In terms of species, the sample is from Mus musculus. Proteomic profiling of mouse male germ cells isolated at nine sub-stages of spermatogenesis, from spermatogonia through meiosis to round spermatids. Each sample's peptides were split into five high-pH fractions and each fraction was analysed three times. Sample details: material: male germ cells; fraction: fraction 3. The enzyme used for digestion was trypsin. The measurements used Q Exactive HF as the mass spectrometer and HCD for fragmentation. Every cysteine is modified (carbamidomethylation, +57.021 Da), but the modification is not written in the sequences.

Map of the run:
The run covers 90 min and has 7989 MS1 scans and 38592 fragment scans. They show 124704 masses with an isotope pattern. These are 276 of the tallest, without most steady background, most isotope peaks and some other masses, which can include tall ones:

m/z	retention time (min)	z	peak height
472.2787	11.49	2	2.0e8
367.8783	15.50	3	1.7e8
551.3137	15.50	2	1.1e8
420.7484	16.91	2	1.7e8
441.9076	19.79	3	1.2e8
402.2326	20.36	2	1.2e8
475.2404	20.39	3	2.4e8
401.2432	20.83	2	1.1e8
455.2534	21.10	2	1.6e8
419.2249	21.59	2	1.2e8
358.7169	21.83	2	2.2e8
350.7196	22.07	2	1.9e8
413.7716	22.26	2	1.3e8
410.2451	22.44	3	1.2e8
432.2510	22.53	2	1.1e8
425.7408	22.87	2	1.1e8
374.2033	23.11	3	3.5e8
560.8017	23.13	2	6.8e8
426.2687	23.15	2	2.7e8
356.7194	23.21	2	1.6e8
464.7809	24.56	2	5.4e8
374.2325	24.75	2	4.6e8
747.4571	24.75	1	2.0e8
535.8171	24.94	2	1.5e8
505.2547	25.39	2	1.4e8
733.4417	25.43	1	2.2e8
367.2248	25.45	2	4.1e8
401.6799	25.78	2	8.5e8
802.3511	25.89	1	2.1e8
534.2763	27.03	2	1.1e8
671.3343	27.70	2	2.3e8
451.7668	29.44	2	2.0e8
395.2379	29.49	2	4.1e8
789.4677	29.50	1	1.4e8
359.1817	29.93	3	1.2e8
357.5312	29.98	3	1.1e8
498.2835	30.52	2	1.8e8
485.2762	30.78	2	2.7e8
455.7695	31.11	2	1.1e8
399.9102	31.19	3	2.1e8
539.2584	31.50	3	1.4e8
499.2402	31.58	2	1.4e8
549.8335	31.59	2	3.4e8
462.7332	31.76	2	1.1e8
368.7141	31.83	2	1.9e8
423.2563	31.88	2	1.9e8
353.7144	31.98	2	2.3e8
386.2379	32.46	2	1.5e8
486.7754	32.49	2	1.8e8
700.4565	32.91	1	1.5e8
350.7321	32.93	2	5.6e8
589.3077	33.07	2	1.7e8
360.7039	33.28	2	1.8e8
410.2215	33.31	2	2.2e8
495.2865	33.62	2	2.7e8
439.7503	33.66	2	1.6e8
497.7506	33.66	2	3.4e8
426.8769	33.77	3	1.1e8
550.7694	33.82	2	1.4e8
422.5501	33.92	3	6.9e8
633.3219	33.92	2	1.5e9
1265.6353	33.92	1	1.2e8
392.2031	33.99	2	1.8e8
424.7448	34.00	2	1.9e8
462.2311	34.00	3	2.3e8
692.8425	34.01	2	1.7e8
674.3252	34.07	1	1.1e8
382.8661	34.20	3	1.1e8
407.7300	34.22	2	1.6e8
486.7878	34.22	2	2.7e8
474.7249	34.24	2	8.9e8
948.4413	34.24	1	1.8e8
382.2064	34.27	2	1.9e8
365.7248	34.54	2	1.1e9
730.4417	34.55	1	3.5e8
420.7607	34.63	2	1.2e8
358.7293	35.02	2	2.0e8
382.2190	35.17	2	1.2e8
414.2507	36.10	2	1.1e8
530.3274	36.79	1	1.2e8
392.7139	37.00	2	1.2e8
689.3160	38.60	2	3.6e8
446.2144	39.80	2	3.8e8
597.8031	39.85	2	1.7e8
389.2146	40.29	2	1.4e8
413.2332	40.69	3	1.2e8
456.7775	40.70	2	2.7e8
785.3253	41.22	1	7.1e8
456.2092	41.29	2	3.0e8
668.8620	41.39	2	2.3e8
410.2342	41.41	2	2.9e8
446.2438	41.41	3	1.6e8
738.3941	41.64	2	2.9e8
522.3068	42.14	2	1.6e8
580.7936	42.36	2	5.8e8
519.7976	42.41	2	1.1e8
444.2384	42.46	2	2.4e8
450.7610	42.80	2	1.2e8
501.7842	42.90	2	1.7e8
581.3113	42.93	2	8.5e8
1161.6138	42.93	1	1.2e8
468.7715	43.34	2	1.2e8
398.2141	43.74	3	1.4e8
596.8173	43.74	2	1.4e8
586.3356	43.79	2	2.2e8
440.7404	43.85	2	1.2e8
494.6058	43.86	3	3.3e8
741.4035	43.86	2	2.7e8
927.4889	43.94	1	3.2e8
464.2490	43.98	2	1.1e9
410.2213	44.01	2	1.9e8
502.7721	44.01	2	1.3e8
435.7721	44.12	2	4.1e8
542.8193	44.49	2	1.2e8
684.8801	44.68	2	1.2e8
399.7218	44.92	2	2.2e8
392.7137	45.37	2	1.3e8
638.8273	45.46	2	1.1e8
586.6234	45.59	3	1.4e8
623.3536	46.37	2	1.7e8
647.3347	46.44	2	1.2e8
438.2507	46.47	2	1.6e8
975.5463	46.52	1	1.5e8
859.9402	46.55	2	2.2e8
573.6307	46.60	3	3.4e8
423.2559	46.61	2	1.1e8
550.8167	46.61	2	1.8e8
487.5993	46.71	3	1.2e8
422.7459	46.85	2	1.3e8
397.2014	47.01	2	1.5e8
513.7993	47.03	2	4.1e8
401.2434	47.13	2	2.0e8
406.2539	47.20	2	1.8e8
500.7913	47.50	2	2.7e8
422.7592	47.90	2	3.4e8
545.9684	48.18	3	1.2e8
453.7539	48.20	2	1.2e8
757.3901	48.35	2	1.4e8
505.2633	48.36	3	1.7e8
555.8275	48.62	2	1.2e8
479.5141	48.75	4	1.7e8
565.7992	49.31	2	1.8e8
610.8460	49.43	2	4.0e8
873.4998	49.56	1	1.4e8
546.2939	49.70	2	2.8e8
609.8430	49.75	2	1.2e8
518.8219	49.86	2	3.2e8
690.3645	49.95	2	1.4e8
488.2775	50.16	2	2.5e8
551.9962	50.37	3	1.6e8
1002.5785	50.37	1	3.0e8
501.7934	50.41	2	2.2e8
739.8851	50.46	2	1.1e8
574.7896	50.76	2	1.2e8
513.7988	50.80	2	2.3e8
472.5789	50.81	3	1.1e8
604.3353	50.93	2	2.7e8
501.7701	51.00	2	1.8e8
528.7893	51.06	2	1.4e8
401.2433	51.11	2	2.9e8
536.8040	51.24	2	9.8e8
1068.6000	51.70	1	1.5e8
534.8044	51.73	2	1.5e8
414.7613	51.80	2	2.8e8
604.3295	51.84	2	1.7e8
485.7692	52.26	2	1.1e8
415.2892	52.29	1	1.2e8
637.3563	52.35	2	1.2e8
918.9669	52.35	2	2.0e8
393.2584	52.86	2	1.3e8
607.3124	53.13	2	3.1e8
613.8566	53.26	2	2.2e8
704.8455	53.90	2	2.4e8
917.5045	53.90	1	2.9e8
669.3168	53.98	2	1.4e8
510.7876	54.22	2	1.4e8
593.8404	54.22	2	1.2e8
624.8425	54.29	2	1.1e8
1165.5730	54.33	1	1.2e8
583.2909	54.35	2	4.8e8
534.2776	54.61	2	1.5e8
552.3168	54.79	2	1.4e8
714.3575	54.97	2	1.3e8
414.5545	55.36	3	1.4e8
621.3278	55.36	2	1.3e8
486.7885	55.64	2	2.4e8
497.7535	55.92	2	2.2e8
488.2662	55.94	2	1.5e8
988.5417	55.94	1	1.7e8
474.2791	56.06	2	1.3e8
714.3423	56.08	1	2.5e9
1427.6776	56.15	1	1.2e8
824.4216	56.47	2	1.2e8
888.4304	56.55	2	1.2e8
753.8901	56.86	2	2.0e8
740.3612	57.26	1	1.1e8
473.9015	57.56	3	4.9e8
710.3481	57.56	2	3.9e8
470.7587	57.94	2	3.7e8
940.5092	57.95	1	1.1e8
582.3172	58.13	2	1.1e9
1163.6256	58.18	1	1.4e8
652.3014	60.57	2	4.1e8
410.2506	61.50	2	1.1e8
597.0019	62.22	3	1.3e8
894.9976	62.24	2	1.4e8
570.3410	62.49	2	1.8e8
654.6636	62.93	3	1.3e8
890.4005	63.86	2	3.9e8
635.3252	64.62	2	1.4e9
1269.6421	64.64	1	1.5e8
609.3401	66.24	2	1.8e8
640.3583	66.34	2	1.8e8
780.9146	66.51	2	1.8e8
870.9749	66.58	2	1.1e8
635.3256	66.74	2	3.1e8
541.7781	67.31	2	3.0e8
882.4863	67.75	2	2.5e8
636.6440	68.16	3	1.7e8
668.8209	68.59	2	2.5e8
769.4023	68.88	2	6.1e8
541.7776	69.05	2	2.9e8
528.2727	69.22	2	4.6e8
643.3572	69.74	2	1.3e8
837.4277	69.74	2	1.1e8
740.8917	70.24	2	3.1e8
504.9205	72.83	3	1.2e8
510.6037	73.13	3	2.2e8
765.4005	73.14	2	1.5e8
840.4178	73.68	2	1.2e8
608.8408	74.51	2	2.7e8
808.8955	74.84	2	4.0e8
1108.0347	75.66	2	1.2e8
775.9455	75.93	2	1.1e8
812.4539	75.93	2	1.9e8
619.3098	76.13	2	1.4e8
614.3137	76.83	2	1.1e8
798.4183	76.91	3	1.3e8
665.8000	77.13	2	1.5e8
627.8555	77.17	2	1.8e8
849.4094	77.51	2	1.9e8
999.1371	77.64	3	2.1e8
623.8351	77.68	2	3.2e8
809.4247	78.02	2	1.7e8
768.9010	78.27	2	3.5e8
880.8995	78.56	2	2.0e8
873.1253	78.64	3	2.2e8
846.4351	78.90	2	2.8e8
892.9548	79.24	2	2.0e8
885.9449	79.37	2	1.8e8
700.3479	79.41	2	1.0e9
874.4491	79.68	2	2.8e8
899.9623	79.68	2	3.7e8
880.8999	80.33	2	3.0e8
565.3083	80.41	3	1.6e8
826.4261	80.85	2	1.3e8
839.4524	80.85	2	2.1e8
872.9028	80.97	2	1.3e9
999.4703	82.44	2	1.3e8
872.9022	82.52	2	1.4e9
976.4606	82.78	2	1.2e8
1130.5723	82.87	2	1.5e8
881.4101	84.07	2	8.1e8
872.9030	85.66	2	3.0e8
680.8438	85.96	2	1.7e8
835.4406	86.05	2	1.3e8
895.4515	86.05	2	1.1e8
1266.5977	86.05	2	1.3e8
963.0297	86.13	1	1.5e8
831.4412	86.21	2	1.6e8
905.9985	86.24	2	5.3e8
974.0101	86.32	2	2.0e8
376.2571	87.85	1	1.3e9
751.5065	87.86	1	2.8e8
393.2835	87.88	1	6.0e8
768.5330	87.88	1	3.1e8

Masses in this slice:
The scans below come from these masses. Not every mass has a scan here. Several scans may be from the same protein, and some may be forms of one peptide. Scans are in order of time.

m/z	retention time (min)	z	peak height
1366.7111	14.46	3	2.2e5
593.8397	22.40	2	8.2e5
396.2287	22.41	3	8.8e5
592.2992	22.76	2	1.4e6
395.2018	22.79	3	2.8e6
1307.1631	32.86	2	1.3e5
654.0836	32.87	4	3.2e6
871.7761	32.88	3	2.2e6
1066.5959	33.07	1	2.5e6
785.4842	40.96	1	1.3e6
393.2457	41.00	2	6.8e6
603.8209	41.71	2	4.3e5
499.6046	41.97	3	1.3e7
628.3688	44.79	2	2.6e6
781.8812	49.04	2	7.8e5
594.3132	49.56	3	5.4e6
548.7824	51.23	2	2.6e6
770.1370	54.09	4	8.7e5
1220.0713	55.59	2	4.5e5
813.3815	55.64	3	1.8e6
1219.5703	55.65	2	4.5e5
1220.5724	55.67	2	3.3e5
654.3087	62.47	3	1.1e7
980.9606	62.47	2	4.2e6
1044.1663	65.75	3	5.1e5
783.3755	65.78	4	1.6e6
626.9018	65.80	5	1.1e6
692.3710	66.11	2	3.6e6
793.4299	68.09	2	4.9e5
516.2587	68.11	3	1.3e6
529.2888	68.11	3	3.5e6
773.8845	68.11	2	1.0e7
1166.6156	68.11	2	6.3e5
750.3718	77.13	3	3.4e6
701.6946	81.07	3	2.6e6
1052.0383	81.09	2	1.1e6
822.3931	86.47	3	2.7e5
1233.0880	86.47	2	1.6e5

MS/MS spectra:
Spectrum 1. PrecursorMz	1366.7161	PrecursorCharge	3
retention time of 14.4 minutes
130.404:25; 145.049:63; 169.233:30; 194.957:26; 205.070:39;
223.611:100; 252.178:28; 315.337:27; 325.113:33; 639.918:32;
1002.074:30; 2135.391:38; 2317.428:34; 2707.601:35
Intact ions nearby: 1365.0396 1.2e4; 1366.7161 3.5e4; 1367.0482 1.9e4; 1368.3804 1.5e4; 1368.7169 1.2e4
Suggested sequence: GSGMIAGESSLAYDEVITISLVTCRAIGIGAYLVRLGQR as its M+1 isotope
Conf.: 60%
Protein: Acetyl-CoA carboxylase 1 (Acaca, Q5SWU9), if the peptide is right
Peak annotations: y18^2 at 1002.074

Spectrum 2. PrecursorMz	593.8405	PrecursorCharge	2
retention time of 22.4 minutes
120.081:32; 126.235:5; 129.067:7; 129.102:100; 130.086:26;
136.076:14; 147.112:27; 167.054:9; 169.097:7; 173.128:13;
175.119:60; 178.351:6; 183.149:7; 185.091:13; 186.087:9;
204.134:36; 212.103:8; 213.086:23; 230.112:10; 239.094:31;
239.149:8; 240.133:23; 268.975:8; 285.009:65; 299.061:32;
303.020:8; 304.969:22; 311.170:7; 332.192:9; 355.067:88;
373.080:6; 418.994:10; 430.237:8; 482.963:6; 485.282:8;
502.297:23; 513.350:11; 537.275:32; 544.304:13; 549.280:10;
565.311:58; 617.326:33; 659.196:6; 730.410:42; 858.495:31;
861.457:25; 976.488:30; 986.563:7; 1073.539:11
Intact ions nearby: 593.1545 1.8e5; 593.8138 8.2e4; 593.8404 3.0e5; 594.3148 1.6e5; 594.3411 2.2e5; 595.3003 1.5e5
Suggested sequence: VTQKLDGLQGK
Conf.: 99%
Protein: Trafficking protein particle complex subunit 12 (Trappc12, Q8K2L8)
Peak annotations: y1-18 at 129.102, y7 at 730.410, y2 at 204.134, y6 at 617.326, y8 at 858.495, y1 at 147.112, y1-17 at 130.086, y5 at 502.297, a2 at 173.128, y10^2 at 544.304, y3 at 332.192, b3-18 at 311.170, y9 at 986.563

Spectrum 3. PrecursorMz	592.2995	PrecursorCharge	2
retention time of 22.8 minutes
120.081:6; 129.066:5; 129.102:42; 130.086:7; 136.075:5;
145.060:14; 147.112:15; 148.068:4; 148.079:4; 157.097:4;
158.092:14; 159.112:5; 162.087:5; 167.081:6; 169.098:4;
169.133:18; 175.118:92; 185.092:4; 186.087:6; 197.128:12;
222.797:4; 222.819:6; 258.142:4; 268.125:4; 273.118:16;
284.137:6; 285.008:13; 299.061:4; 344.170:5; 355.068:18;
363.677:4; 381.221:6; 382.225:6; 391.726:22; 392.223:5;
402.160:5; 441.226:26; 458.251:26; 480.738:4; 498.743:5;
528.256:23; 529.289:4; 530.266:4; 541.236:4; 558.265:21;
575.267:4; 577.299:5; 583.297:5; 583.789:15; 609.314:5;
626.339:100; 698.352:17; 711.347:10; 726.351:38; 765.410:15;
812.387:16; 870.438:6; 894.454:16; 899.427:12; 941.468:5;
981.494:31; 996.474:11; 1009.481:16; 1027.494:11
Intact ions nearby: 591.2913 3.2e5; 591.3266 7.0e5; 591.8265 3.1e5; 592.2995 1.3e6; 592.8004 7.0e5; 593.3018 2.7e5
Suggested sequence: SGQERPAPWR
Conf.: 99%
Protein: Centrosomal protein of 131 kDa (Cep131, Q62036)
Peak annotations: y5 at 626.339, y1 at 175.118, b7 at 726.351, y3-17 at 441.226, y3 at 458.251, y6^2 at 391.726, b5 at 558.265, a7 at 698.352, y7-17 at 894.454, b9 at 1009.481, b3 at 273.118, precursor-17^2 at 583.789, y6-17 at 765.410, y1-17 at 158.092, b2 at 145.060, int(PW) at 284.137, int(GQ) at 186.087, precursor-18^2 at 583.297, y5-17 at 609.314, b4 at 402.160, y2-17 at 344.170, b5-17 at 541.236, y4 at 529.289, a5 at 530.266, int(PA) at 169.098, b7^2 at 363.677

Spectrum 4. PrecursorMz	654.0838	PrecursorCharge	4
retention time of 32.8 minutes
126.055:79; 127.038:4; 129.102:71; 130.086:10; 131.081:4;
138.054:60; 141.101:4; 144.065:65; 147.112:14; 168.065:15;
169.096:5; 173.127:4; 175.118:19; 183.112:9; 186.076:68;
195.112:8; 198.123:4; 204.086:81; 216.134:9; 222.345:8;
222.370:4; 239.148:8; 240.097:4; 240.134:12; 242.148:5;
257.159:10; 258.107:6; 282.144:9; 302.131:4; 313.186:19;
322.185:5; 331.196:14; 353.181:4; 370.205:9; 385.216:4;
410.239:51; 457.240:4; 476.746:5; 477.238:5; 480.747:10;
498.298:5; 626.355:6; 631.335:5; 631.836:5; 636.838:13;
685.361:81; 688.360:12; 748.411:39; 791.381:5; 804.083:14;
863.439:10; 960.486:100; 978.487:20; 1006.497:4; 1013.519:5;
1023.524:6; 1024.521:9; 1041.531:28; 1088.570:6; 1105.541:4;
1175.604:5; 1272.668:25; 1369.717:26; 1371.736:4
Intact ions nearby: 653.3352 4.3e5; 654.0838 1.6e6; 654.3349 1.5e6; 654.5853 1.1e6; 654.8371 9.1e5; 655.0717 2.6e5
Suggested sequence: KQQLQEQSAPPSKPDGQLQFR with O-linked sugar of composition HexNAc1 (+203.079 Da); the site is not settled
Conf.: 90%
Protein: Nucleobindin-1 (Nucb1, Q02819)
Peak annotations: y8 at 960.486, y12^2 at 685.361, ox HexNAc at 204.086, ox HexNAc-H2O at 186.076, ox HexNAc fragment at 144.065, ox HexNAc fragment at 138.054, int(PPSK) at 410.239, y6 at 748.411, b9 at 1041.531, y12 at 1369.717, y11 at 1272.668, int(PSK) at 313.186, y1 at 175.118, ox HexNAc-2H2O at 168.065, Y0^3 at 804.083, y11^2 at 636.838, b2-17 at 240.134, b2 at 257.159, y7 at 863.439, y8^2 at 480.747, int(SK) at 216.134, int(PPS) at 282.144, int(QQL) at 370.205, b9-17 at 1024.521, int(PP) at 195.112, b2-18 at 239.148, y9 at 1088.570, b9-18 at 1023.524, int(QE) at 258.107, b5 at 626.355, b8-18^2 at 476.746, int(QL) at 242.148, y18^2 at 1013.519, y10 at 1175.604, y2 at 322.185, b4 at 498.298, b8-17^2 at 477.238, int(AP) at 169.096, int(SAPP) at 353.181, int(QE-18) at 240.097, y12^3 at 457.240, b3 at 385.216, int(SK-18) at 198.123, int(AP-28) at 141.101

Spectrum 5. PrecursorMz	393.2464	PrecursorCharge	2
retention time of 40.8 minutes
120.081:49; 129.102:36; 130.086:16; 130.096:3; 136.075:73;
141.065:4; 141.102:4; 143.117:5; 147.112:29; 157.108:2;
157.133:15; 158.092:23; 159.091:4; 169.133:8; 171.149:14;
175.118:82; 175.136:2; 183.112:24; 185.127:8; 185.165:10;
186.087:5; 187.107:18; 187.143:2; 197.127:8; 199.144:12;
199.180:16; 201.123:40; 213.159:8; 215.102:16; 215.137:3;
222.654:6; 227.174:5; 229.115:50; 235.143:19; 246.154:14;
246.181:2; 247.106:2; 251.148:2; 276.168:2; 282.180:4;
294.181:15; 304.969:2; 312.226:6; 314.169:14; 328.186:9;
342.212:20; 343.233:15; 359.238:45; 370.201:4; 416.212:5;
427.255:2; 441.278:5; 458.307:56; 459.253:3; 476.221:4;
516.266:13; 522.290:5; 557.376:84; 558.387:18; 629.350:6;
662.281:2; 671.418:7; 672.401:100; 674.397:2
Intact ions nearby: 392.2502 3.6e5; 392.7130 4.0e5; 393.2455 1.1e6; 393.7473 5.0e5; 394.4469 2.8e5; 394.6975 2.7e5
Suggested sequence: IDVVLAR
Conf.: 95%
Protein: PAS domain-containing serine/threonine-protein kinase (Pask, Q8CEE6)
Peak annotations: y6 at 672.401, y5 at 557.376, y1 at 175.118, y4 at 458.307, b2 at 229.115, y3 at 359.238, a2 at 201.123, y1-17 at 158.092, y3-17 at 342.212, int(DV-28) at 187.107, int(DV) at 215.102, int(LA-28) at 157.133, y2 at 246.154, int(DVV) at 314.169, int(VV-28) at 171.149, int(VV) at 199.144, int(VL-28) at 185.165, b3 at 328.186, int(LA) at 185.127, int(VL) at 213.159, int(VVL) at 312.226, y4-17 at 441.278, b4 at 427.255, y1-18 at 157.108

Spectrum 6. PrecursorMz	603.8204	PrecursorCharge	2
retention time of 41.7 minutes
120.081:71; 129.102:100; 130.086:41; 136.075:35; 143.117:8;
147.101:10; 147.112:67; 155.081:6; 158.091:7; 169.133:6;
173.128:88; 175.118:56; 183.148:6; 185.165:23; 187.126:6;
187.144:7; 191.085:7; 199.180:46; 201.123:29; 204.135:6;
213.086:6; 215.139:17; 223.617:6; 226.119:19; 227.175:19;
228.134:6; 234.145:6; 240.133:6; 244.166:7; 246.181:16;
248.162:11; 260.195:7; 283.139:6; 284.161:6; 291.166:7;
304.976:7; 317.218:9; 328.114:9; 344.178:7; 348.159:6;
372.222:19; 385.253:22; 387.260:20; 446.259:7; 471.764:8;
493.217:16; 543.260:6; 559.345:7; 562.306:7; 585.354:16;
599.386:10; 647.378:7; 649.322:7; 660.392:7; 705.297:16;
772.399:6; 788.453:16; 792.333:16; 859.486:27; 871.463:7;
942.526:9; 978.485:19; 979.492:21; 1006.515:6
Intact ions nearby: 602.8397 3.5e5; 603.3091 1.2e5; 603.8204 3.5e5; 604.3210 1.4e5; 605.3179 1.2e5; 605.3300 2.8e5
Suggested sequence: SLM(ox)AQTLEAVK
Conf.: 99%
Protein: Small ribosomal subunit protein uS7m (Mrps7, Q80X85)
Peak annotations: y1-18 at 129.102, a2 at 173.128, y1 at 147.112, y1-17 at 130.086, b2 at 201.123, y8 at 859.486, y2 at 246.181, y7 at 788.453, y3 at 317.218, y9-64 at 942.526, y6 at 660.392, y4 at 446.259, y5 at 559.345, int(TLE) at 344.178, b3 at 348.159, y9 at 1006.515, b3-64 at 284.161

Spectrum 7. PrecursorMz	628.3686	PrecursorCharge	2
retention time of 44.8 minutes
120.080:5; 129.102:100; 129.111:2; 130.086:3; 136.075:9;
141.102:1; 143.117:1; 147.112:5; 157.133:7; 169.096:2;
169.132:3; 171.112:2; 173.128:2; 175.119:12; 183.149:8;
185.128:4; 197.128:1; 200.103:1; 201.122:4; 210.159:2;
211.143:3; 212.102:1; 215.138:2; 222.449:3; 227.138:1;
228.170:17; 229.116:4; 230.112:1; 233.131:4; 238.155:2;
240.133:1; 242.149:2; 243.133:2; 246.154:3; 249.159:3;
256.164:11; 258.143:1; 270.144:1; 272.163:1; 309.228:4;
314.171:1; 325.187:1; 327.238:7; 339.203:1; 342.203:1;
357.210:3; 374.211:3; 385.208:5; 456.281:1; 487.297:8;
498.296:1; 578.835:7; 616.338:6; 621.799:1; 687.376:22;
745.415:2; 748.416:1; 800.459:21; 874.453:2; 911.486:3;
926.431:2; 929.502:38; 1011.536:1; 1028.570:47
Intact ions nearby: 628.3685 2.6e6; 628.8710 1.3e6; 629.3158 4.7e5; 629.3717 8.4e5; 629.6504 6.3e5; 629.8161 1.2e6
Suggested sequence: VKVELAELQAR
Conf.: 99%
Protein: Centrosomal protein of 131 kDa (Cep131, Q62036)
Peak annotations: y9 at 1028.570, y8 at 929.502, y6 at 687.376, y7 at 800.459, b2 at 228.170, y1 at 175.119, y4 at 487.297, y10^2 at 578.835, b3 at 327.238, int(LA-28) at 157.133, y5 at 616.338, int(LA) at 185.128, int(VE) at 229.116, b3-18 at 309.228, int(VE-28) at 201.122, b2-17 at 211.143, y2 at 246.154, y8-18 at 911.486, int(KVE) at 357.210, y3 at 374.211, b2-18 at 210.159, int(LQ) at 242.149, int(EL-28) at 215.138, int(EL) at 243.133, int(QA) at 200.103, b4 at 456.281, y9-17 at 1011.536, int(VEL) at 342.203, int(KVE-18) at 339.203, int(ELA) at 314.171

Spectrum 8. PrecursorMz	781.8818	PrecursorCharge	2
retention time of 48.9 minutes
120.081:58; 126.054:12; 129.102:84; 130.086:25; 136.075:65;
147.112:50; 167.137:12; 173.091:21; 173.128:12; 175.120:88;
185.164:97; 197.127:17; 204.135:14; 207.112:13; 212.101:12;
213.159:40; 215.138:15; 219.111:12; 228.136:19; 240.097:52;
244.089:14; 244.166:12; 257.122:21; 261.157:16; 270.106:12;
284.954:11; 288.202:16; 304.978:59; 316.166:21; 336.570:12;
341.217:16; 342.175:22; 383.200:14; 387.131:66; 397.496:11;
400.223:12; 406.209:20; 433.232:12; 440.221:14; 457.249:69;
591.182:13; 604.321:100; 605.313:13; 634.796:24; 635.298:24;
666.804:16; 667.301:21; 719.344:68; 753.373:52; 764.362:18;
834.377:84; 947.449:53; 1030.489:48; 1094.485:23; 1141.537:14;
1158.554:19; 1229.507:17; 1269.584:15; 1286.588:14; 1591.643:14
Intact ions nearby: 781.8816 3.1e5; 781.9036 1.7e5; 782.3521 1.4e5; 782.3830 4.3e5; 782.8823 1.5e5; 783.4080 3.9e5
Suggested sequence: LVQQM(ox)LDDFGPQR
Conf.: 99%
Protein: Uroporphyrinogen decarboxylase (Urod, P70697)
Peak annotations: y5 at 604.321, a2 at 185.164, y1 at 175.120, y7 at 834.377, y4 at 457.249, y6 at 719.344, imm(F) at 120.081, y8 at 947.449, y9-64 at 1030.489, b2 at 213.159, y9 at 1094.485, y11-17^2 at 667.301, int(QQ) at 257.122, y10-64 at 1158.554, int(VQ) at 228.136, y11-18^2 at 666.804, b3 at 341.217, y4-17 at 440.221, y3-17 at 383.200, y3 at 400.223

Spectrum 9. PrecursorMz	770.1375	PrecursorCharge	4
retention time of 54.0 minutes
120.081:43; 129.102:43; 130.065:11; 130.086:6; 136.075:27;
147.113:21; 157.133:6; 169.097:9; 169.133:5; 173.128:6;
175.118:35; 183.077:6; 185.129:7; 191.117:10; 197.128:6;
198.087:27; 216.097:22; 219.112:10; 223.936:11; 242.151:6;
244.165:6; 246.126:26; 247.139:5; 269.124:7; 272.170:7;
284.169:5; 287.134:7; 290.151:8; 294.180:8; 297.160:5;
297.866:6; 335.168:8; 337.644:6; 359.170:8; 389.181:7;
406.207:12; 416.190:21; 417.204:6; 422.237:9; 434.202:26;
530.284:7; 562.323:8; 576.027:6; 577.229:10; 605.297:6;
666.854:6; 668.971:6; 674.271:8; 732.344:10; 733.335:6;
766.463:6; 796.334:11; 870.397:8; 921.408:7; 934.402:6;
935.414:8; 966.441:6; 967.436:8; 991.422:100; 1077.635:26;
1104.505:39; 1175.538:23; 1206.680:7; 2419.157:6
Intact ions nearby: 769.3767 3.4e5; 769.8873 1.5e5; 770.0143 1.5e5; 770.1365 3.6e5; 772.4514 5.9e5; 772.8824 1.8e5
Suggested sequence: CLSESPPVQEGPAAQATFEPSKPLSIAHK as its M+1 isotope
Conf.: 90%
Protein: PAS domain-containing serine/threonine-protein kinase (Pask, Q8CEE6)
Peak annotations: y1-18 at 129.102, imm(F) at 120.081, y10 at 1077.635, a2 at 246.126, y1 at 147.113, b5 at 577.229, b6 at 674.271, b8 at 870.397, y11 at 1206.680, y1-17 at 130.086, y2 at 284.169

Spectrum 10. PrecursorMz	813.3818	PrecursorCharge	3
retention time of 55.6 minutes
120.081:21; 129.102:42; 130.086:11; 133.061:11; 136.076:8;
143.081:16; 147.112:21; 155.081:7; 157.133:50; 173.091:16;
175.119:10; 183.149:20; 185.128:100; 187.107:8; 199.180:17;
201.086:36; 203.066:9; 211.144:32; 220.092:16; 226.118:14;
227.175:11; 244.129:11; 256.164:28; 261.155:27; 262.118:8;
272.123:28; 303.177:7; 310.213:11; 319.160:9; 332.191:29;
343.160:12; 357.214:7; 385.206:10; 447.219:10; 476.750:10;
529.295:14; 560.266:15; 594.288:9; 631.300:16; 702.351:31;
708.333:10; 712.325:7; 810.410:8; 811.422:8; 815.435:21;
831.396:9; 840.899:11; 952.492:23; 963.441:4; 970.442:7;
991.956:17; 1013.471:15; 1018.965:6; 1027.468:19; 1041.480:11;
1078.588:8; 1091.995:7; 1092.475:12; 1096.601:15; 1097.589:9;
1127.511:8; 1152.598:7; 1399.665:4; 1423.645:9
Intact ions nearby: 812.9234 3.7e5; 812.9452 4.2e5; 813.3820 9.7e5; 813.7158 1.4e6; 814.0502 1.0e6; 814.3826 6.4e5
Suggested sequence: LAAEAGNMTRPPTDASFNFDANK
Conf.: 99%
Protein: Dystrobrevin beta (Dtnb, O70585)
Peak annotations: b2 at 185.128, a2 at 157.133, y1-18 at 129.102, int(AE) at 201.086, y3 at 332.191, b3 at 256.164, int(AAE) at 272.123, y2 at 261.155, imm(F) at 120.081, y1 at 147.112, y19^2 at 1027.468, y18^2 at 991.956, int(AE-28) at 173.091, int(AA) at 143.081, y9 at 1013.471, int(AAEA) at 343.160, y15^2 at 840.899, y1-17 at 130.086, y2-17 at 244.129, y6 at 708.333, y4 at 447.219, b4 at 385.206, y13 at 1423.645, y5 at 594.288, int(FN) at 262.118, y21^2 at 1127.511, y13^2 at 712.325, a4 at 357.214, y20^2 at 1091.995, y19-17^2 at 1018.965, y17^2 at 963.441

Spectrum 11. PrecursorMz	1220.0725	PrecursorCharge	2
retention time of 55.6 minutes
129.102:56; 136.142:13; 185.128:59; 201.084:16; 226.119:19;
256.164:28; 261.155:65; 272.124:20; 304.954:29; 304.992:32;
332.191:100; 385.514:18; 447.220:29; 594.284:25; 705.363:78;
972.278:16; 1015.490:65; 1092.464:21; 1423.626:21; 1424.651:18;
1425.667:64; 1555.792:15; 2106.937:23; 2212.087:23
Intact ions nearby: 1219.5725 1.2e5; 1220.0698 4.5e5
Suggested sequence: LAAEAGNMTRPPTDASFNFDANK as its M+1 isotope
Conf.: 90%
Protein: Dystrobrevin beta (Dtnb, O70585)
Peak annotations: y3 at 332.191, y2 at 261.155, b10 at 1015.490, b14 at 1425.667, b2 at 185.128, y1-18 at 129.102, y4 at 447.220, b3 at 256.164, y5 at 594.284, b20 at 2106.937, y13 at 1423.626, int(AAE) at 272.124, int(AE) at 201.084

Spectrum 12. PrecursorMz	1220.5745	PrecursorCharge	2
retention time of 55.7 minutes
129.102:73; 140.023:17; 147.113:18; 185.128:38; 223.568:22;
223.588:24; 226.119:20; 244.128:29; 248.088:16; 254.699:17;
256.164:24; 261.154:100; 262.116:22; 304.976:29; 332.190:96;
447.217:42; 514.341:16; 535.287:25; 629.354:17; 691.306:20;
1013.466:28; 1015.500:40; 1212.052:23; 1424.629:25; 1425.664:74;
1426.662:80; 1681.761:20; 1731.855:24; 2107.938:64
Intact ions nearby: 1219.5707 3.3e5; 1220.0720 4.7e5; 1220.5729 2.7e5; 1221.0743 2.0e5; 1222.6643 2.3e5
Suggested sequence: LAAEAGNMTRPPTDASFNFDANK as its M+2 isotope
Conf.: 90%
Protein: Dystrobrevin beta (Dtnb, O70585)
Peak annotations: y2 at 261.154, y3 at 332.190, b14+i at 1426.662, b14 at 1425.664, y1-18 at 129.102, y4 at 447.217, b10 at 1015.500, b2 at 185.128, y2-17 at 244.128, y9 at 1013.466, b3 at 256.164, int(FN) at 262.116, y6-17 at 691.306, y1 at 147.113

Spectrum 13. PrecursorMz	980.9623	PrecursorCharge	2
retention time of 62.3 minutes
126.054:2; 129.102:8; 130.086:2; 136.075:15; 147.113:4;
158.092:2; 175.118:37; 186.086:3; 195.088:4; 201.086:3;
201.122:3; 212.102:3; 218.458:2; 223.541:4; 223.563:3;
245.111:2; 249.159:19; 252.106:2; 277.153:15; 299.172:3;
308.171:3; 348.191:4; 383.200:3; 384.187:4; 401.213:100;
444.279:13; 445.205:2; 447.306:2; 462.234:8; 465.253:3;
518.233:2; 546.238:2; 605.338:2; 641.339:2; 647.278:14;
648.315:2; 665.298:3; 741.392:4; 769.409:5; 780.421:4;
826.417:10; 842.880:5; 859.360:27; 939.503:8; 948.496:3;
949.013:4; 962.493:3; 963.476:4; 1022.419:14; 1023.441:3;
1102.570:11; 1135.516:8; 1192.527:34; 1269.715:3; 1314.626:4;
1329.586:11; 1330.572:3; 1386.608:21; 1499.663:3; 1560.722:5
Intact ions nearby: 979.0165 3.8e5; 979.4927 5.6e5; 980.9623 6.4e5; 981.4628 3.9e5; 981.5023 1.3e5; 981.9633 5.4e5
Suggested sequence: YIANLGHGLYPDMDPER
Conf.: 99%
Protein: Uroporphyrinogen decarboxylase (Urod, P70697)
Peak annotations: y3 at 401.213, y1 at 175.118, y10 at 1192.527, y7 at 859.360, y12 at 1386.608, a2 at 249.159, b2 at 277.153, imm(Y) at 136.075, y5 at 647.278, y8 at 1022.419, y11 at 1329.586, b10 at 1102.570, b8 at 826.417, b9 at 939.503, y9 at 1135.516, b4 at 462.234, b7 at 769.409, y15^2 at 842.880, b14 at 1560.722, b3 at 348.191, int(GH) at 195.088, y3-17 at 384.187, b12 at 1314.626, y3-18 at 383.200, y11^2 at 665.298, int(IAN) at 299.172, int(LGH) at 308.171, int(AN) at 186.086, b4-17 at 445.205, int(GHG) at 252.106, y1-17 at 158.092

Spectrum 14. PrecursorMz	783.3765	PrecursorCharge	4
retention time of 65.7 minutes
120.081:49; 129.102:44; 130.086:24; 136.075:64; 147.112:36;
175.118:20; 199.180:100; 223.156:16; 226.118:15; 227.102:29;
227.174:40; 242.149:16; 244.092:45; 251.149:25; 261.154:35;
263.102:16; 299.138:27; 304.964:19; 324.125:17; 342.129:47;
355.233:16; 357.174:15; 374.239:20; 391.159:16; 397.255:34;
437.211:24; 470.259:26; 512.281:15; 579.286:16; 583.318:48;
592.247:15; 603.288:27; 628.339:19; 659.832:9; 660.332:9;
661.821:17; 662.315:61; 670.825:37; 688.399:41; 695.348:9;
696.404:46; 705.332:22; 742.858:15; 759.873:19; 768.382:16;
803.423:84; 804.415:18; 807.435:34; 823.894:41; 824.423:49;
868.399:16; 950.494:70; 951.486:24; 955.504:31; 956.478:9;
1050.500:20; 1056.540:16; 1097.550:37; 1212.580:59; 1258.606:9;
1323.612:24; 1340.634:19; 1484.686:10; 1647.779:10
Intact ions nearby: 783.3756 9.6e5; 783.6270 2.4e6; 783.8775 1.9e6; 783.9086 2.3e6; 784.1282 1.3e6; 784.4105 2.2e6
Suggested sequence: YYQHLYSIHLAEQPEDSTMQLADHIK
Conf.: 99%
Protein: Dynactin subunit 1 (Dctn1, O08788)
Peak annotations: imm(Y) at 136.075, y5 at 583.318, int(PED) at 342.129, y6 at 696.404, y1-18 at 129.102, b13^2 at 823.894, y1 at 147.112, y7-17 at 807.435, y3 at 397.255, y8 at 955.504, b9^2 at 603.288, a2 at 299.138, int(LADH) at 437.211, y1-17 at 130.086, b5 at 705.332, b8-18 at 1050.500, b12^2 at 759.873, y9 at 1056.540, b6 at 868.399, y4 at 512.281, y13^2 at 742.858, b4 at 592.247, y13 at 1484.686, b11^2 at 695.348, b10^2+i at 660.332, y11 at 1258.606, b10^2 at 659.832

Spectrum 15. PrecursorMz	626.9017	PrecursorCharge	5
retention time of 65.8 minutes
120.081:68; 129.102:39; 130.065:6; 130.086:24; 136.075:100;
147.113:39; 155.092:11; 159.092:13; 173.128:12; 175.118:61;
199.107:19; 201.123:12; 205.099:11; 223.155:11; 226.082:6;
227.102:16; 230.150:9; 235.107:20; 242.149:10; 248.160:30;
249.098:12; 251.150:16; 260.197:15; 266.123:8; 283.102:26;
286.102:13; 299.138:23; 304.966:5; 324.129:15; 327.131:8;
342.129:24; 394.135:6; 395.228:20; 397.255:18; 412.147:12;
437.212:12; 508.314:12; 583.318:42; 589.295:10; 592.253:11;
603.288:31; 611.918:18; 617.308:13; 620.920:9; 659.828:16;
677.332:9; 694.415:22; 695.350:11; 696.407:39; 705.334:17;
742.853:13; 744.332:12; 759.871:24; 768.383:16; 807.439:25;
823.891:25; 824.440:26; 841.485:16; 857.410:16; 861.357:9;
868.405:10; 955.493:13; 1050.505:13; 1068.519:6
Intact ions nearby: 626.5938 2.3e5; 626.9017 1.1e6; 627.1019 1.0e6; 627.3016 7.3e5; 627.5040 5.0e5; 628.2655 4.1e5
The same neutral mass as scan 14, at another charge and at about the same time. Shared peaks include that scan's b12^2, b13^2, y1, y3, y5, y6, y8 and y13^2.
Suggested sequence: YYQHLYSIHLAEQPEDSTMQLADHIK
Conf.: 99%
Protein: Dynactin subunit 1 (Dctn1, O08788)
Peak annotations: imm(Y) at 136.075, y5 at 583.318, y6 at 696.407, y1-18 at 129.102, y1 at 147.113, b9^2 at 603.288, b13^2 at 823.891, y7-17 at 807.439, int(PED) at 342.129, y1-17 at 130.086, b12^2 at 759.871, a2 at 299.138, int(PE-28) at 199.107, y3 at 397.255, b5 at 705.334, b10^2 at 659.828, int(HL) at 251.150, int(PE) at 227.102, int(ADH) at 324.129, y2 at 260.197, y13^2 at 742.853, b8-18 at 1050.505, y8 at 955.493, int(SI-28) at 173.128, int(SI) at 201.123, int(LADH) at 437.212, b11^2 at 695.350, b4 at 592.253, int(HL-28) at 223.155, int(QL) at 242.149, b6 at 868.405, b2 at 327.131, int(QH) at 266.123, b8 at 1068.519

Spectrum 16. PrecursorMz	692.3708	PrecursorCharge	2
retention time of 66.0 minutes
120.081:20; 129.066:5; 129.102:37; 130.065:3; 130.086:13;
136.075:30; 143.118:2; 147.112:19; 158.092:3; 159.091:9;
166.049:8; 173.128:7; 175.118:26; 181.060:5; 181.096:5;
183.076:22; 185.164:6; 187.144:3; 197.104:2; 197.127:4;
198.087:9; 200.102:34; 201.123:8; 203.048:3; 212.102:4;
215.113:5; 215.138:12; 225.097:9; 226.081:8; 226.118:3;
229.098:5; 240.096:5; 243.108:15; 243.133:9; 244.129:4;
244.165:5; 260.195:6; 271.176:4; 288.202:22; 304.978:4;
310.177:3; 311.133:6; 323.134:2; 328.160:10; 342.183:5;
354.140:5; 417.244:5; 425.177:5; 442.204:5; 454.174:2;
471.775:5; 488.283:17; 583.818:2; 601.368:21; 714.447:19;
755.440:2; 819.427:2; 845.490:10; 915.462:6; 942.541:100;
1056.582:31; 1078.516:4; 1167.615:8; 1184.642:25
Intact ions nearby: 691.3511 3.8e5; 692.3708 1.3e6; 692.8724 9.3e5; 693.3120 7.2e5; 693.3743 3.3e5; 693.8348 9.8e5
Suggested sequence: AQQNPMLLAELR
Conf.: 99%
Protein: Dystrobrevin beta (Dtnb, O70585)
Peak annotations: y8 at 942.541, b2 at 200.102, y9 at 1056.582, y1 at 175.118, y10 at 1184.642, b2-17 at 183.076, y2 at 288.202, y5 at 601.368, y6 at 714.447, y4 at 488.283, int(QN) at 243.108, int(EL-28) at 215.138, y7 at 845.490, b3 at 328.160, int(EL) at 243.133, y10-17 at 1167.615, b3-17 at 311.133, y3 at 417.244, int(QN-28) at 215.113, int(PML) at 342.183, b4 at 442.204, b4-17 at 425.177, y8^2 at 471.775, int(PM) at 229.098, int(NP) at 212.102, y2-17 at 271.176, y1-17 at 158.092, y10-18^2 at 583.818

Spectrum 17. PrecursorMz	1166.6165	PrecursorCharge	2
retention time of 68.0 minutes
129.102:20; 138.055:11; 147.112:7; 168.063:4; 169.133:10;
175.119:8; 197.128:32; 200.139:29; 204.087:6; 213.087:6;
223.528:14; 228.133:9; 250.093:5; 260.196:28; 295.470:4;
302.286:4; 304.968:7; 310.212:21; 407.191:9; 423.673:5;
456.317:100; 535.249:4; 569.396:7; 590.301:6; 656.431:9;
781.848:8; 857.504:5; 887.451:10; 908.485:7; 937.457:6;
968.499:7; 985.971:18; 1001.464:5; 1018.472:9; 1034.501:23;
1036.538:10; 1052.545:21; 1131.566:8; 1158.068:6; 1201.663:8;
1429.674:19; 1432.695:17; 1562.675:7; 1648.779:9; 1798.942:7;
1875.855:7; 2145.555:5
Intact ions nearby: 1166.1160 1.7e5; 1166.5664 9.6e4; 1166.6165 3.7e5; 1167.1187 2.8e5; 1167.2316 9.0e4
Suggested sequence: NLPAHGGQNQLDTSEISLPVLK as its M+1 isotope
Conf.: 99%
Protein: PAS domain-containing serine/threonine-protein kinase (Pask, Q8CEE6)
Peak annotations: y4 at 456.317, int(PV) at 197.128, a2 at 200.139, y2 at 260.196, y20^2 at 1052.545, int(LPV) at 310.212, y1-18 at 129.102, int(PV-28) at 169.133, y6 at 656.431, b2 at 228.133, y11 at 1201.663, b15^2 at 781.848, y5 at 569.396, y18^2 at 968.499, y1 at 147.112, y17 at 1798.942, b6 at 590.301

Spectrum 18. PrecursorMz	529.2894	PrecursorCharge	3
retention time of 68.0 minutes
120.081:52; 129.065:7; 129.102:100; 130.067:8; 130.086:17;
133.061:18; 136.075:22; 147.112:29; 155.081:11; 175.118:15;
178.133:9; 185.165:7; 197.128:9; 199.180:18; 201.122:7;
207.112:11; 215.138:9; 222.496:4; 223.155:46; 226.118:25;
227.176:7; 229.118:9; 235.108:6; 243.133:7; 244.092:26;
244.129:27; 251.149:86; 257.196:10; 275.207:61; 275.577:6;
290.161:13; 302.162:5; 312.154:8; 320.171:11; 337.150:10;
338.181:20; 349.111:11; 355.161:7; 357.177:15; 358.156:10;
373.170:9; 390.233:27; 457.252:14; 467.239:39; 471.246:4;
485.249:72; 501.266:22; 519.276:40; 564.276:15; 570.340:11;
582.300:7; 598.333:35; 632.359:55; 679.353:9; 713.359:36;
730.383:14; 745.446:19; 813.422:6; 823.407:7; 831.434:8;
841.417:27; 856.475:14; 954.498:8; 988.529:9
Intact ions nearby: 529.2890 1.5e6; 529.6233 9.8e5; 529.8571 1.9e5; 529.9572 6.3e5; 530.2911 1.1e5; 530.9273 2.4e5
Suggested sequence: HLSFIDQLIEDKK
Conf.: 99%
Protein: Centrosomal protein of 131 kDa (Cep131, Q62036)
Peak annotations: y1-18 at 129.102, b2 at 251.149, b4 at 485.249, y2 at 275.207, y5 at 632.359, imm(F) at 120.081, a2 at 223.155, y4 at 519.276, b4-18 at 467.239, b6 at 713.359, b5 at 598.333, y1 at 147.112, int(DK) at 244.129, b7 at 841.417, y3 at 390.233, int(DQ) at 244.092, y4-18 at 501.266, b3 at 338.181, y6 at 745.446, int(LI-28) at 199.180, y1-17 at 130.086, int(IDQ) at 357.177, a4 at 457.252, y7-17 at 856.475, int(SF-28) at 207.112, a5 at 570.340, b3-18 at 320.171, y2-18 at 257.196, int(ID) at 229.118, y8 at 988.529, int(EDK) at 373.170, int(IE-28) at 215.138, b8 at 954.498, int(LS) at 201.122, int(LI) at 227.176, b7-18 at 823.407, int(EDK-18) at 355.161, int(IE) at 243.133, int(SF) at 235.108, a7 at 813.422, int(LIED) at 471.246

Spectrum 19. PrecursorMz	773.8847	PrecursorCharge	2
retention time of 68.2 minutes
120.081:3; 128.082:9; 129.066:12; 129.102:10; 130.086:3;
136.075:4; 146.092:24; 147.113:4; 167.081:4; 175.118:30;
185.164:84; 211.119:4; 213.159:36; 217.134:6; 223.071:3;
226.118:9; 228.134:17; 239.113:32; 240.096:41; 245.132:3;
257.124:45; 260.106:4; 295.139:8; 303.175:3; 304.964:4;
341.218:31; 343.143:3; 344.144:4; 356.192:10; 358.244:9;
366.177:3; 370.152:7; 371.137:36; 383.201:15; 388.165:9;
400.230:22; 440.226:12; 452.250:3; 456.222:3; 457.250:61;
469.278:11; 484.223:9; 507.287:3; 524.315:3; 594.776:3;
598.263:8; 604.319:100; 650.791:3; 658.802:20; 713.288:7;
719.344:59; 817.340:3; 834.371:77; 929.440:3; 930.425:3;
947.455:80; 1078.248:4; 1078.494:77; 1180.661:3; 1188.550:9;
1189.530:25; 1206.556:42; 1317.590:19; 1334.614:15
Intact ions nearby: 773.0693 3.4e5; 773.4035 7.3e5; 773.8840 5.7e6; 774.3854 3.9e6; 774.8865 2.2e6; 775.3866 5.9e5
Against scan 8, this peptide measures about 15.99 Da lighter. Recurring here: that scan's b3, y1, y3, y4, y5, y6, y7 and y8. Shifted by that mass: that scan's y9 to 1078.494.
Suggested sequence: LVQQMLDDFGPQR
Conf.: 99%
Protein: Uroporphyrinogen decarboxylase (Urod, P70697)
Peak annotations: y5 at 604.319, a2 at 185.164, y8 at 947.455, y7 at 834.371, y9 at 1078.494, y4 at 457.250, y6 at 719.344, int(QQ) at 257.124, y10 at 1206.556, b2 at 213.159, b3 at 341.218, y1 at 175.118, y10-17 at 1189.530, y3 at 400.230, y11-18^2 at 658.802, y11-17 at 1317.590, int(VQ) at 228.134, y11 at 1334.614, y3-17 at 383.201, y4-17 at 440.226, b4 at 469.278, int(VQQ) at 356.192, int(QQM) at 388.165, y10-18 at 1188.550, int(PQ) at 226.118, int(ML-28) at 217.134, int(QM) at 260.106, int(LDD) at 344.144, y10-18^2 at 594.776, b4-17 at 452.250, y8-18 at 929.440, y8-17 at 930.425, y7-17 at 817.340, imm(F) at 120.081, y2 at 303.175, int(ML) at 245.132

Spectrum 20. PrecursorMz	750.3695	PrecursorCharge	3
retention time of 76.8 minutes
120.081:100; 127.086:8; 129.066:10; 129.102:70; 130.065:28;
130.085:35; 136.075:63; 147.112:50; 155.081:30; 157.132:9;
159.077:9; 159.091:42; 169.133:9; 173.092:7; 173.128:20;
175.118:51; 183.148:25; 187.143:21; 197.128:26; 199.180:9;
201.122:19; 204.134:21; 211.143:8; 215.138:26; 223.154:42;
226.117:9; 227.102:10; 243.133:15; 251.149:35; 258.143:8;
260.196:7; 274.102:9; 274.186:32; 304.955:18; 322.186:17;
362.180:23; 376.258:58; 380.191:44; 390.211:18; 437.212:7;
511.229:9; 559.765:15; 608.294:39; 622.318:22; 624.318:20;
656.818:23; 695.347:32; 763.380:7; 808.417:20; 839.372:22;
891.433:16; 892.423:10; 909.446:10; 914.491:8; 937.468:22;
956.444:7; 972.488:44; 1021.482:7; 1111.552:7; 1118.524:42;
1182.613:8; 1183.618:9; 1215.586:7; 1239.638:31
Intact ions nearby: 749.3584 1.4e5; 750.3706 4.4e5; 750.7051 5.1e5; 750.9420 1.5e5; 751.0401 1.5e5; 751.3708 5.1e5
Suggested sequence: ELHMLAIEPPPGITCWQEK
Conf.: 99%
Protein: Ubiquitin-conjugating enzyme E2 T (Ube2t, Q9CQ37)
Peak annotations: y1-18 at 129.102, y1 at 147.112, b3 at 380.191, y9 at 1118.524, imm(W) at 159.091, y10^2 at 608.294, y1-17 at 130.085, b6 at 695.347, a2 at 215.138, y11^2 at 656.818, b3-18 at 362.180, b8 at 937.468, b5 at 624.318, y9^2 at 559.765, b2 at 243.133, b4 at 511.229, y2-18 at 258.143, y10 at 1215.586, y8 at 1021.482

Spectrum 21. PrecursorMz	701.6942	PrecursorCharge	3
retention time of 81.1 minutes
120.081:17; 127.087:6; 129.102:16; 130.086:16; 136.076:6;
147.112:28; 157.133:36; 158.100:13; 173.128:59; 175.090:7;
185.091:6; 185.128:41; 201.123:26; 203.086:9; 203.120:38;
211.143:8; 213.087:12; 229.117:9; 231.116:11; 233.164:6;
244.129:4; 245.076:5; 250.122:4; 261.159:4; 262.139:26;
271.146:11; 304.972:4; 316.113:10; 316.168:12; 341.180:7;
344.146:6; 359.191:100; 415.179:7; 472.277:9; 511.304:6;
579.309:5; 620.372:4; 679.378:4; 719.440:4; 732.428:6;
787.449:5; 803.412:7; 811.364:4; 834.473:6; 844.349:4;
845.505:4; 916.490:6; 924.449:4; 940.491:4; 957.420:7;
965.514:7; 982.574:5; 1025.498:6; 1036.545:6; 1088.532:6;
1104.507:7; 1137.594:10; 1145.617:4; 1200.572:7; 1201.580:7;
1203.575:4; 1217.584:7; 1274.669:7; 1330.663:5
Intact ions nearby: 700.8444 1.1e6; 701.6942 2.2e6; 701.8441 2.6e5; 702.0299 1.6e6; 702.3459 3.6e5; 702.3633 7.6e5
Suggested sequence: LAMVEDAVEYHLFLIPDK
Conf.: 99%
Protein: Protein ecdysoneless homolog (Ecd, Q9CS74)
Peak annotations: y3 at 359.191, b2 at 185.128, int(MV-28) at 203.120, a2 at 157.133, y1 at 147.112, y2 at 262.139, int(VE-28) at 201.123, imm(F) at 120.081, y1-18 at 129.102, y1-17 at 130.086, int(PD) at 213.087, b3 at 316.168, int(MV) at 231.116, int(EDA) at 316.113, int(AM) at 203.086, y4 at 472.277, int(VE) at 229.117, int(IP) at 211.143, int(VEDA) at 415.179, y3-18 at 341.180, y10 at 1274.669, int(AM-28) at 175.090, int(LF-28) at 233.164, int(VED) at 344.146, imm(Y) at 136.076, int(HLFL) at 511.304, y6 at 732.428, int(PD-28) at 185.091, y8 at 982.574, int(ED) at 245.076, y7 at 845.505, y9 at 1145.617, y2-18 at 244.129, int(LF) at 261.159

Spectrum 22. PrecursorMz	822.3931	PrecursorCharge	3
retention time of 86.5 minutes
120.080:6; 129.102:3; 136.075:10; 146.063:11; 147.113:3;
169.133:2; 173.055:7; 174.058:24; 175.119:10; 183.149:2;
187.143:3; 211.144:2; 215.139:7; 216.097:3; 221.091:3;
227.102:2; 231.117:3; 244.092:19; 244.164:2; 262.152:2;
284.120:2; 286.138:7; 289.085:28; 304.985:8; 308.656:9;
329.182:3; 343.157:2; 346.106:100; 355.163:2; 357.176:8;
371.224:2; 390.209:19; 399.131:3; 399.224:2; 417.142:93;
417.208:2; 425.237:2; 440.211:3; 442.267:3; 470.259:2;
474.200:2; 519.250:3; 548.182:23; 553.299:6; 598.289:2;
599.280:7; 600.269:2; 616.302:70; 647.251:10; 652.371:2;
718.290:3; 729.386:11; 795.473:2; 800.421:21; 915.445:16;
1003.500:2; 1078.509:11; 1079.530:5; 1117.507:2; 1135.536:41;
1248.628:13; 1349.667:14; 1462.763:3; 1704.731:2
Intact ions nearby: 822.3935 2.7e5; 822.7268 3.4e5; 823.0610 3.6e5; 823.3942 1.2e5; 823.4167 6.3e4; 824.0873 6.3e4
Suggested sequence: (ac)-MDGAMVAGDLLTLGYDALPEGASR
Conf.: 99%
Protein: Family with sequence similarity 98, member C (Fam98c, E9PYD1)
Peak annotations: b3 at 346.106, b4 at 417.142, y6 at 616.302, y11 at 1135.536, b2 at 289.085, b1 at 174.058, b5 at 548.182, y8 at 800.421, int(DGA) at 244.092, y4 at 390.209, y9 at 915.445, y13 at 1349.667, y12 at 1248.628, a1 at 146.063, y7 at 729.386, y10 at 1078.509, b6 at 647.251, imm(Y) at 136.075, y1 at 175.119, y6^2 at 308.656, int(AGDL) at 357.176, y6-17 at 599.280, int(DG) at 173.055, int(LT) at 215.139, int(GDL) at 286.138, b7 at 718.290, int(LT-28) at 187.143, int(GAS) at 216.097, y14 at 1462.763, b4-18 at 399.131, int(GY) at 221.091, int(MV) at 231.117, y5 at 519.250, int(PEGA) at 355.163, int(GDLL) at 399.224, int(LP) at 211.144, int(LP-28) at 183.149, y2 at 262.152, y6-18 at 598.289, int(PE) at 227.102

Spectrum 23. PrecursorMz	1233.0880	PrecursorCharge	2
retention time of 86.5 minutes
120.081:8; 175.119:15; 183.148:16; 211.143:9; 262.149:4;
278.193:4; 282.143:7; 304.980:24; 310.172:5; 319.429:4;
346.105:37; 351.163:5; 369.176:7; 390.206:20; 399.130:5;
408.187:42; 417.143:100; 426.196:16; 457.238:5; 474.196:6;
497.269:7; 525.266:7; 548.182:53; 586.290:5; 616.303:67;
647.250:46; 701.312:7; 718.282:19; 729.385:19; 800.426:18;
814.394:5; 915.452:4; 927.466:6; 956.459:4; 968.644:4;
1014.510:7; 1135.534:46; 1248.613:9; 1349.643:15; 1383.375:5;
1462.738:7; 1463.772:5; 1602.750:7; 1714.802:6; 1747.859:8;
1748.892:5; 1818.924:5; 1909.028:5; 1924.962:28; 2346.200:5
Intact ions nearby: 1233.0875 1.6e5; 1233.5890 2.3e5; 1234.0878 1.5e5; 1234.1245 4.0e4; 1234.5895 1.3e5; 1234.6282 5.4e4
Same neutral mass as scan 22, at another charge and at about the same time. Recurring here: that scan's y6, y7, y8, y9, y11, y12, y13 and y14.
Suggested sequence: (ac)-MDGAMVAGDLLTLGYDALPEGASR
Conf.: 99%
Protein: Family with sequence similarity 98, member C (Fam98c, E9PYD1)
Peak annotations: b4 at 417.143, y6 at 616.303, b5 at 548.182, b6 at 647.250, y11 at 1135.534, b3 at 346.105, y4 at 390.206, b7 at 718.282, y7 at 729.385, y8 at 800.426, int(LP-28) at 183.148, y1 at 175.119, y13 at 1349.643, int(LP) at 211.143, y12 at 1248.613, y17 at 1747.859, y14 at 1462.738, y18 at 1818.924, b4-18 at 399.130, y9 at 915.452, y2 at 262.149
Probably co-isolated: QGLSGVPILSEEELSLLDEFYK (2+), giving y2 at 310.172, y5 at 701.312, y6 at 814.394, y8 at 1014.510, y16 at 1924.962

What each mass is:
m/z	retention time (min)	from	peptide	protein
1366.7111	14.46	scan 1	GSGMIAGESSLAYDEVITISLVTCRAIGIGAYLVRLGQR as its M+1 isotope (uncertain)	Acaca, if the peptide is right
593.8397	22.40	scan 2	VTQKLDGLQGK	Trappc12
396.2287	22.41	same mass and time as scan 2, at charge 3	VTQKLDGLQGK	Trappc12
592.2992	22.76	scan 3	SGQERPAPWR	Cep131
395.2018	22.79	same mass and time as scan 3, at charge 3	SGQERPAPWR	Cep131
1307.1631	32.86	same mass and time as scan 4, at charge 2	KQQLQEQSAPPSKPDGQLQFR plus O-linked sugar of composition HexNAc1 (+203.079 Da), site not determined	Nucb1
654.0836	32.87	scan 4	KQQLQEQSAPPSKPDGQLQFR, carrying O-linked sugar of composition HexNAc1 (+203.079 Da) at an undetermined site	Nucb1
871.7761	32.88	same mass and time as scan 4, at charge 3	KQQLQEQSAPPSKPDGQLQFR plus O-linked sugar of composition HexNAc1 (+203.079 Da), site not determined	Nucb1
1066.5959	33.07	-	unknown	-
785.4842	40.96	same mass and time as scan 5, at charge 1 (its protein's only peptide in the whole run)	IDVVLAR	Pask (rests on one peptide)
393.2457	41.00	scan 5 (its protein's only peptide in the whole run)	IDVVLAR	Pask (rests on one peptide)
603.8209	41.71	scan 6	SLM(ox)AQTLEAVK	Mrps7
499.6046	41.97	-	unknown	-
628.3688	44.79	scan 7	VKVELAELQAR	Cep131
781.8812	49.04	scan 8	LVQQM(ox)LDDFGPQR	Urod
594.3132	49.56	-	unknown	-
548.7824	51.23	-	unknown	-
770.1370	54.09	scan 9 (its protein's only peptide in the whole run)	CLSESPPVQEGPAAQATFEPSKPLSIAHK as its M+1 isotope	Pask (rests on one peptide)
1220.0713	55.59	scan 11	LAAEAGNMTRPPTDASFNFDANK as its M+1 isotope	Dtnb
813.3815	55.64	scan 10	LAAEAGNMTRPPTDASFNFDANK	Dtnb
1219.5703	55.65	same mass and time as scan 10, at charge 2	LAAEAGNMTRPPTDASFNFDANK	Dtnb
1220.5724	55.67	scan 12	LAAEAGNMTRPPTDASFNFDANK as its M+2 isotope	Dtnb
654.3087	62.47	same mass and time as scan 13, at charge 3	YIANLGHGLYPDMDPER	Urod
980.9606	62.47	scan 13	YIANLGHGLYPDMDPER	Urod
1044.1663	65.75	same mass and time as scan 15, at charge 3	YYQHLYSIHLAEQPEDSTMQLADHIK	Dctn1
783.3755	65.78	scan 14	YYQHLYSIHLAEQPEDSTMQLADHIK	Dctn1
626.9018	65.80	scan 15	YYQHLYSIHLAEQPEDSTMQLADHIK	Dctn1
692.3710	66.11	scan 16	AQQNPMLLAELR	Dtnb
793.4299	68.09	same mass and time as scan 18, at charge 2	HLSFIDQLIEDKK	Cep131
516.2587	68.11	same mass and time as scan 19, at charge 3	LVQQMLDDFGPQR	Urod
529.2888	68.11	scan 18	HLSFIDQLIEDKK	Cep131
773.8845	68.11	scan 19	LVQQMLDDFGPQR	Urod
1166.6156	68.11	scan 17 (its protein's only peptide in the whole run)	NLPAHGGQNQLDTSEISLPVLK as its M+1 isotope	Pask (rests on one peptide)
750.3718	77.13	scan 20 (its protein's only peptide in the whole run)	ELHMLAIEPPPGITCWQEK	Ube2t (rests on one peptide)
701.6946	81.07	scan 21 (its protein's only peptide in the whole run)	LAMVEDAVEYHLFLIPDK	Ecd (rests on one peptide)
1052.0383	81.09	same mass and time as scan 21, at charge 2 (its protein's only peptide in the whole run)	LAMVEDAVEYHLFLIPDK	Ecd (rests on one peptide)
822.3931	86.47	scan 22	(ac)-MDGAMVAGDLLTLGYDALPEGASR	Fam98c
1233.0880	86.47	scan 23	(ac)-MDGAMVAGDLLTLGYDALPEGASR	Fam98c

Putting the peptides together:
- Scans 3, 7 and 18: 3 peptides of Centrosomal protein of 131 kDa (Cep131, Q62036). These scans cover residues 524-533, 607-619 and 995-1005 of its 1060 residues.
- Scans 5, 9 and 17: 3 peptides of PAS domain-containing serine/threonine-protein kinase (Pask, Q8CEE6). These scans cover residues 15-43, 437-443 and 508-529 of its 1383 residues.
- Scans 8, 13 and 19: 2 peptides of Uroporphyrinogen decarboxylase (Urod, P70697). These scans cover residues 320-349 of its 367 residues.
- Scans 10, 11, 12 and 16: 2 peptides of Dystrobrevin beta (Dtnb, O70585). These scans cover residues 412-434 and 472-483 of its 659 residues.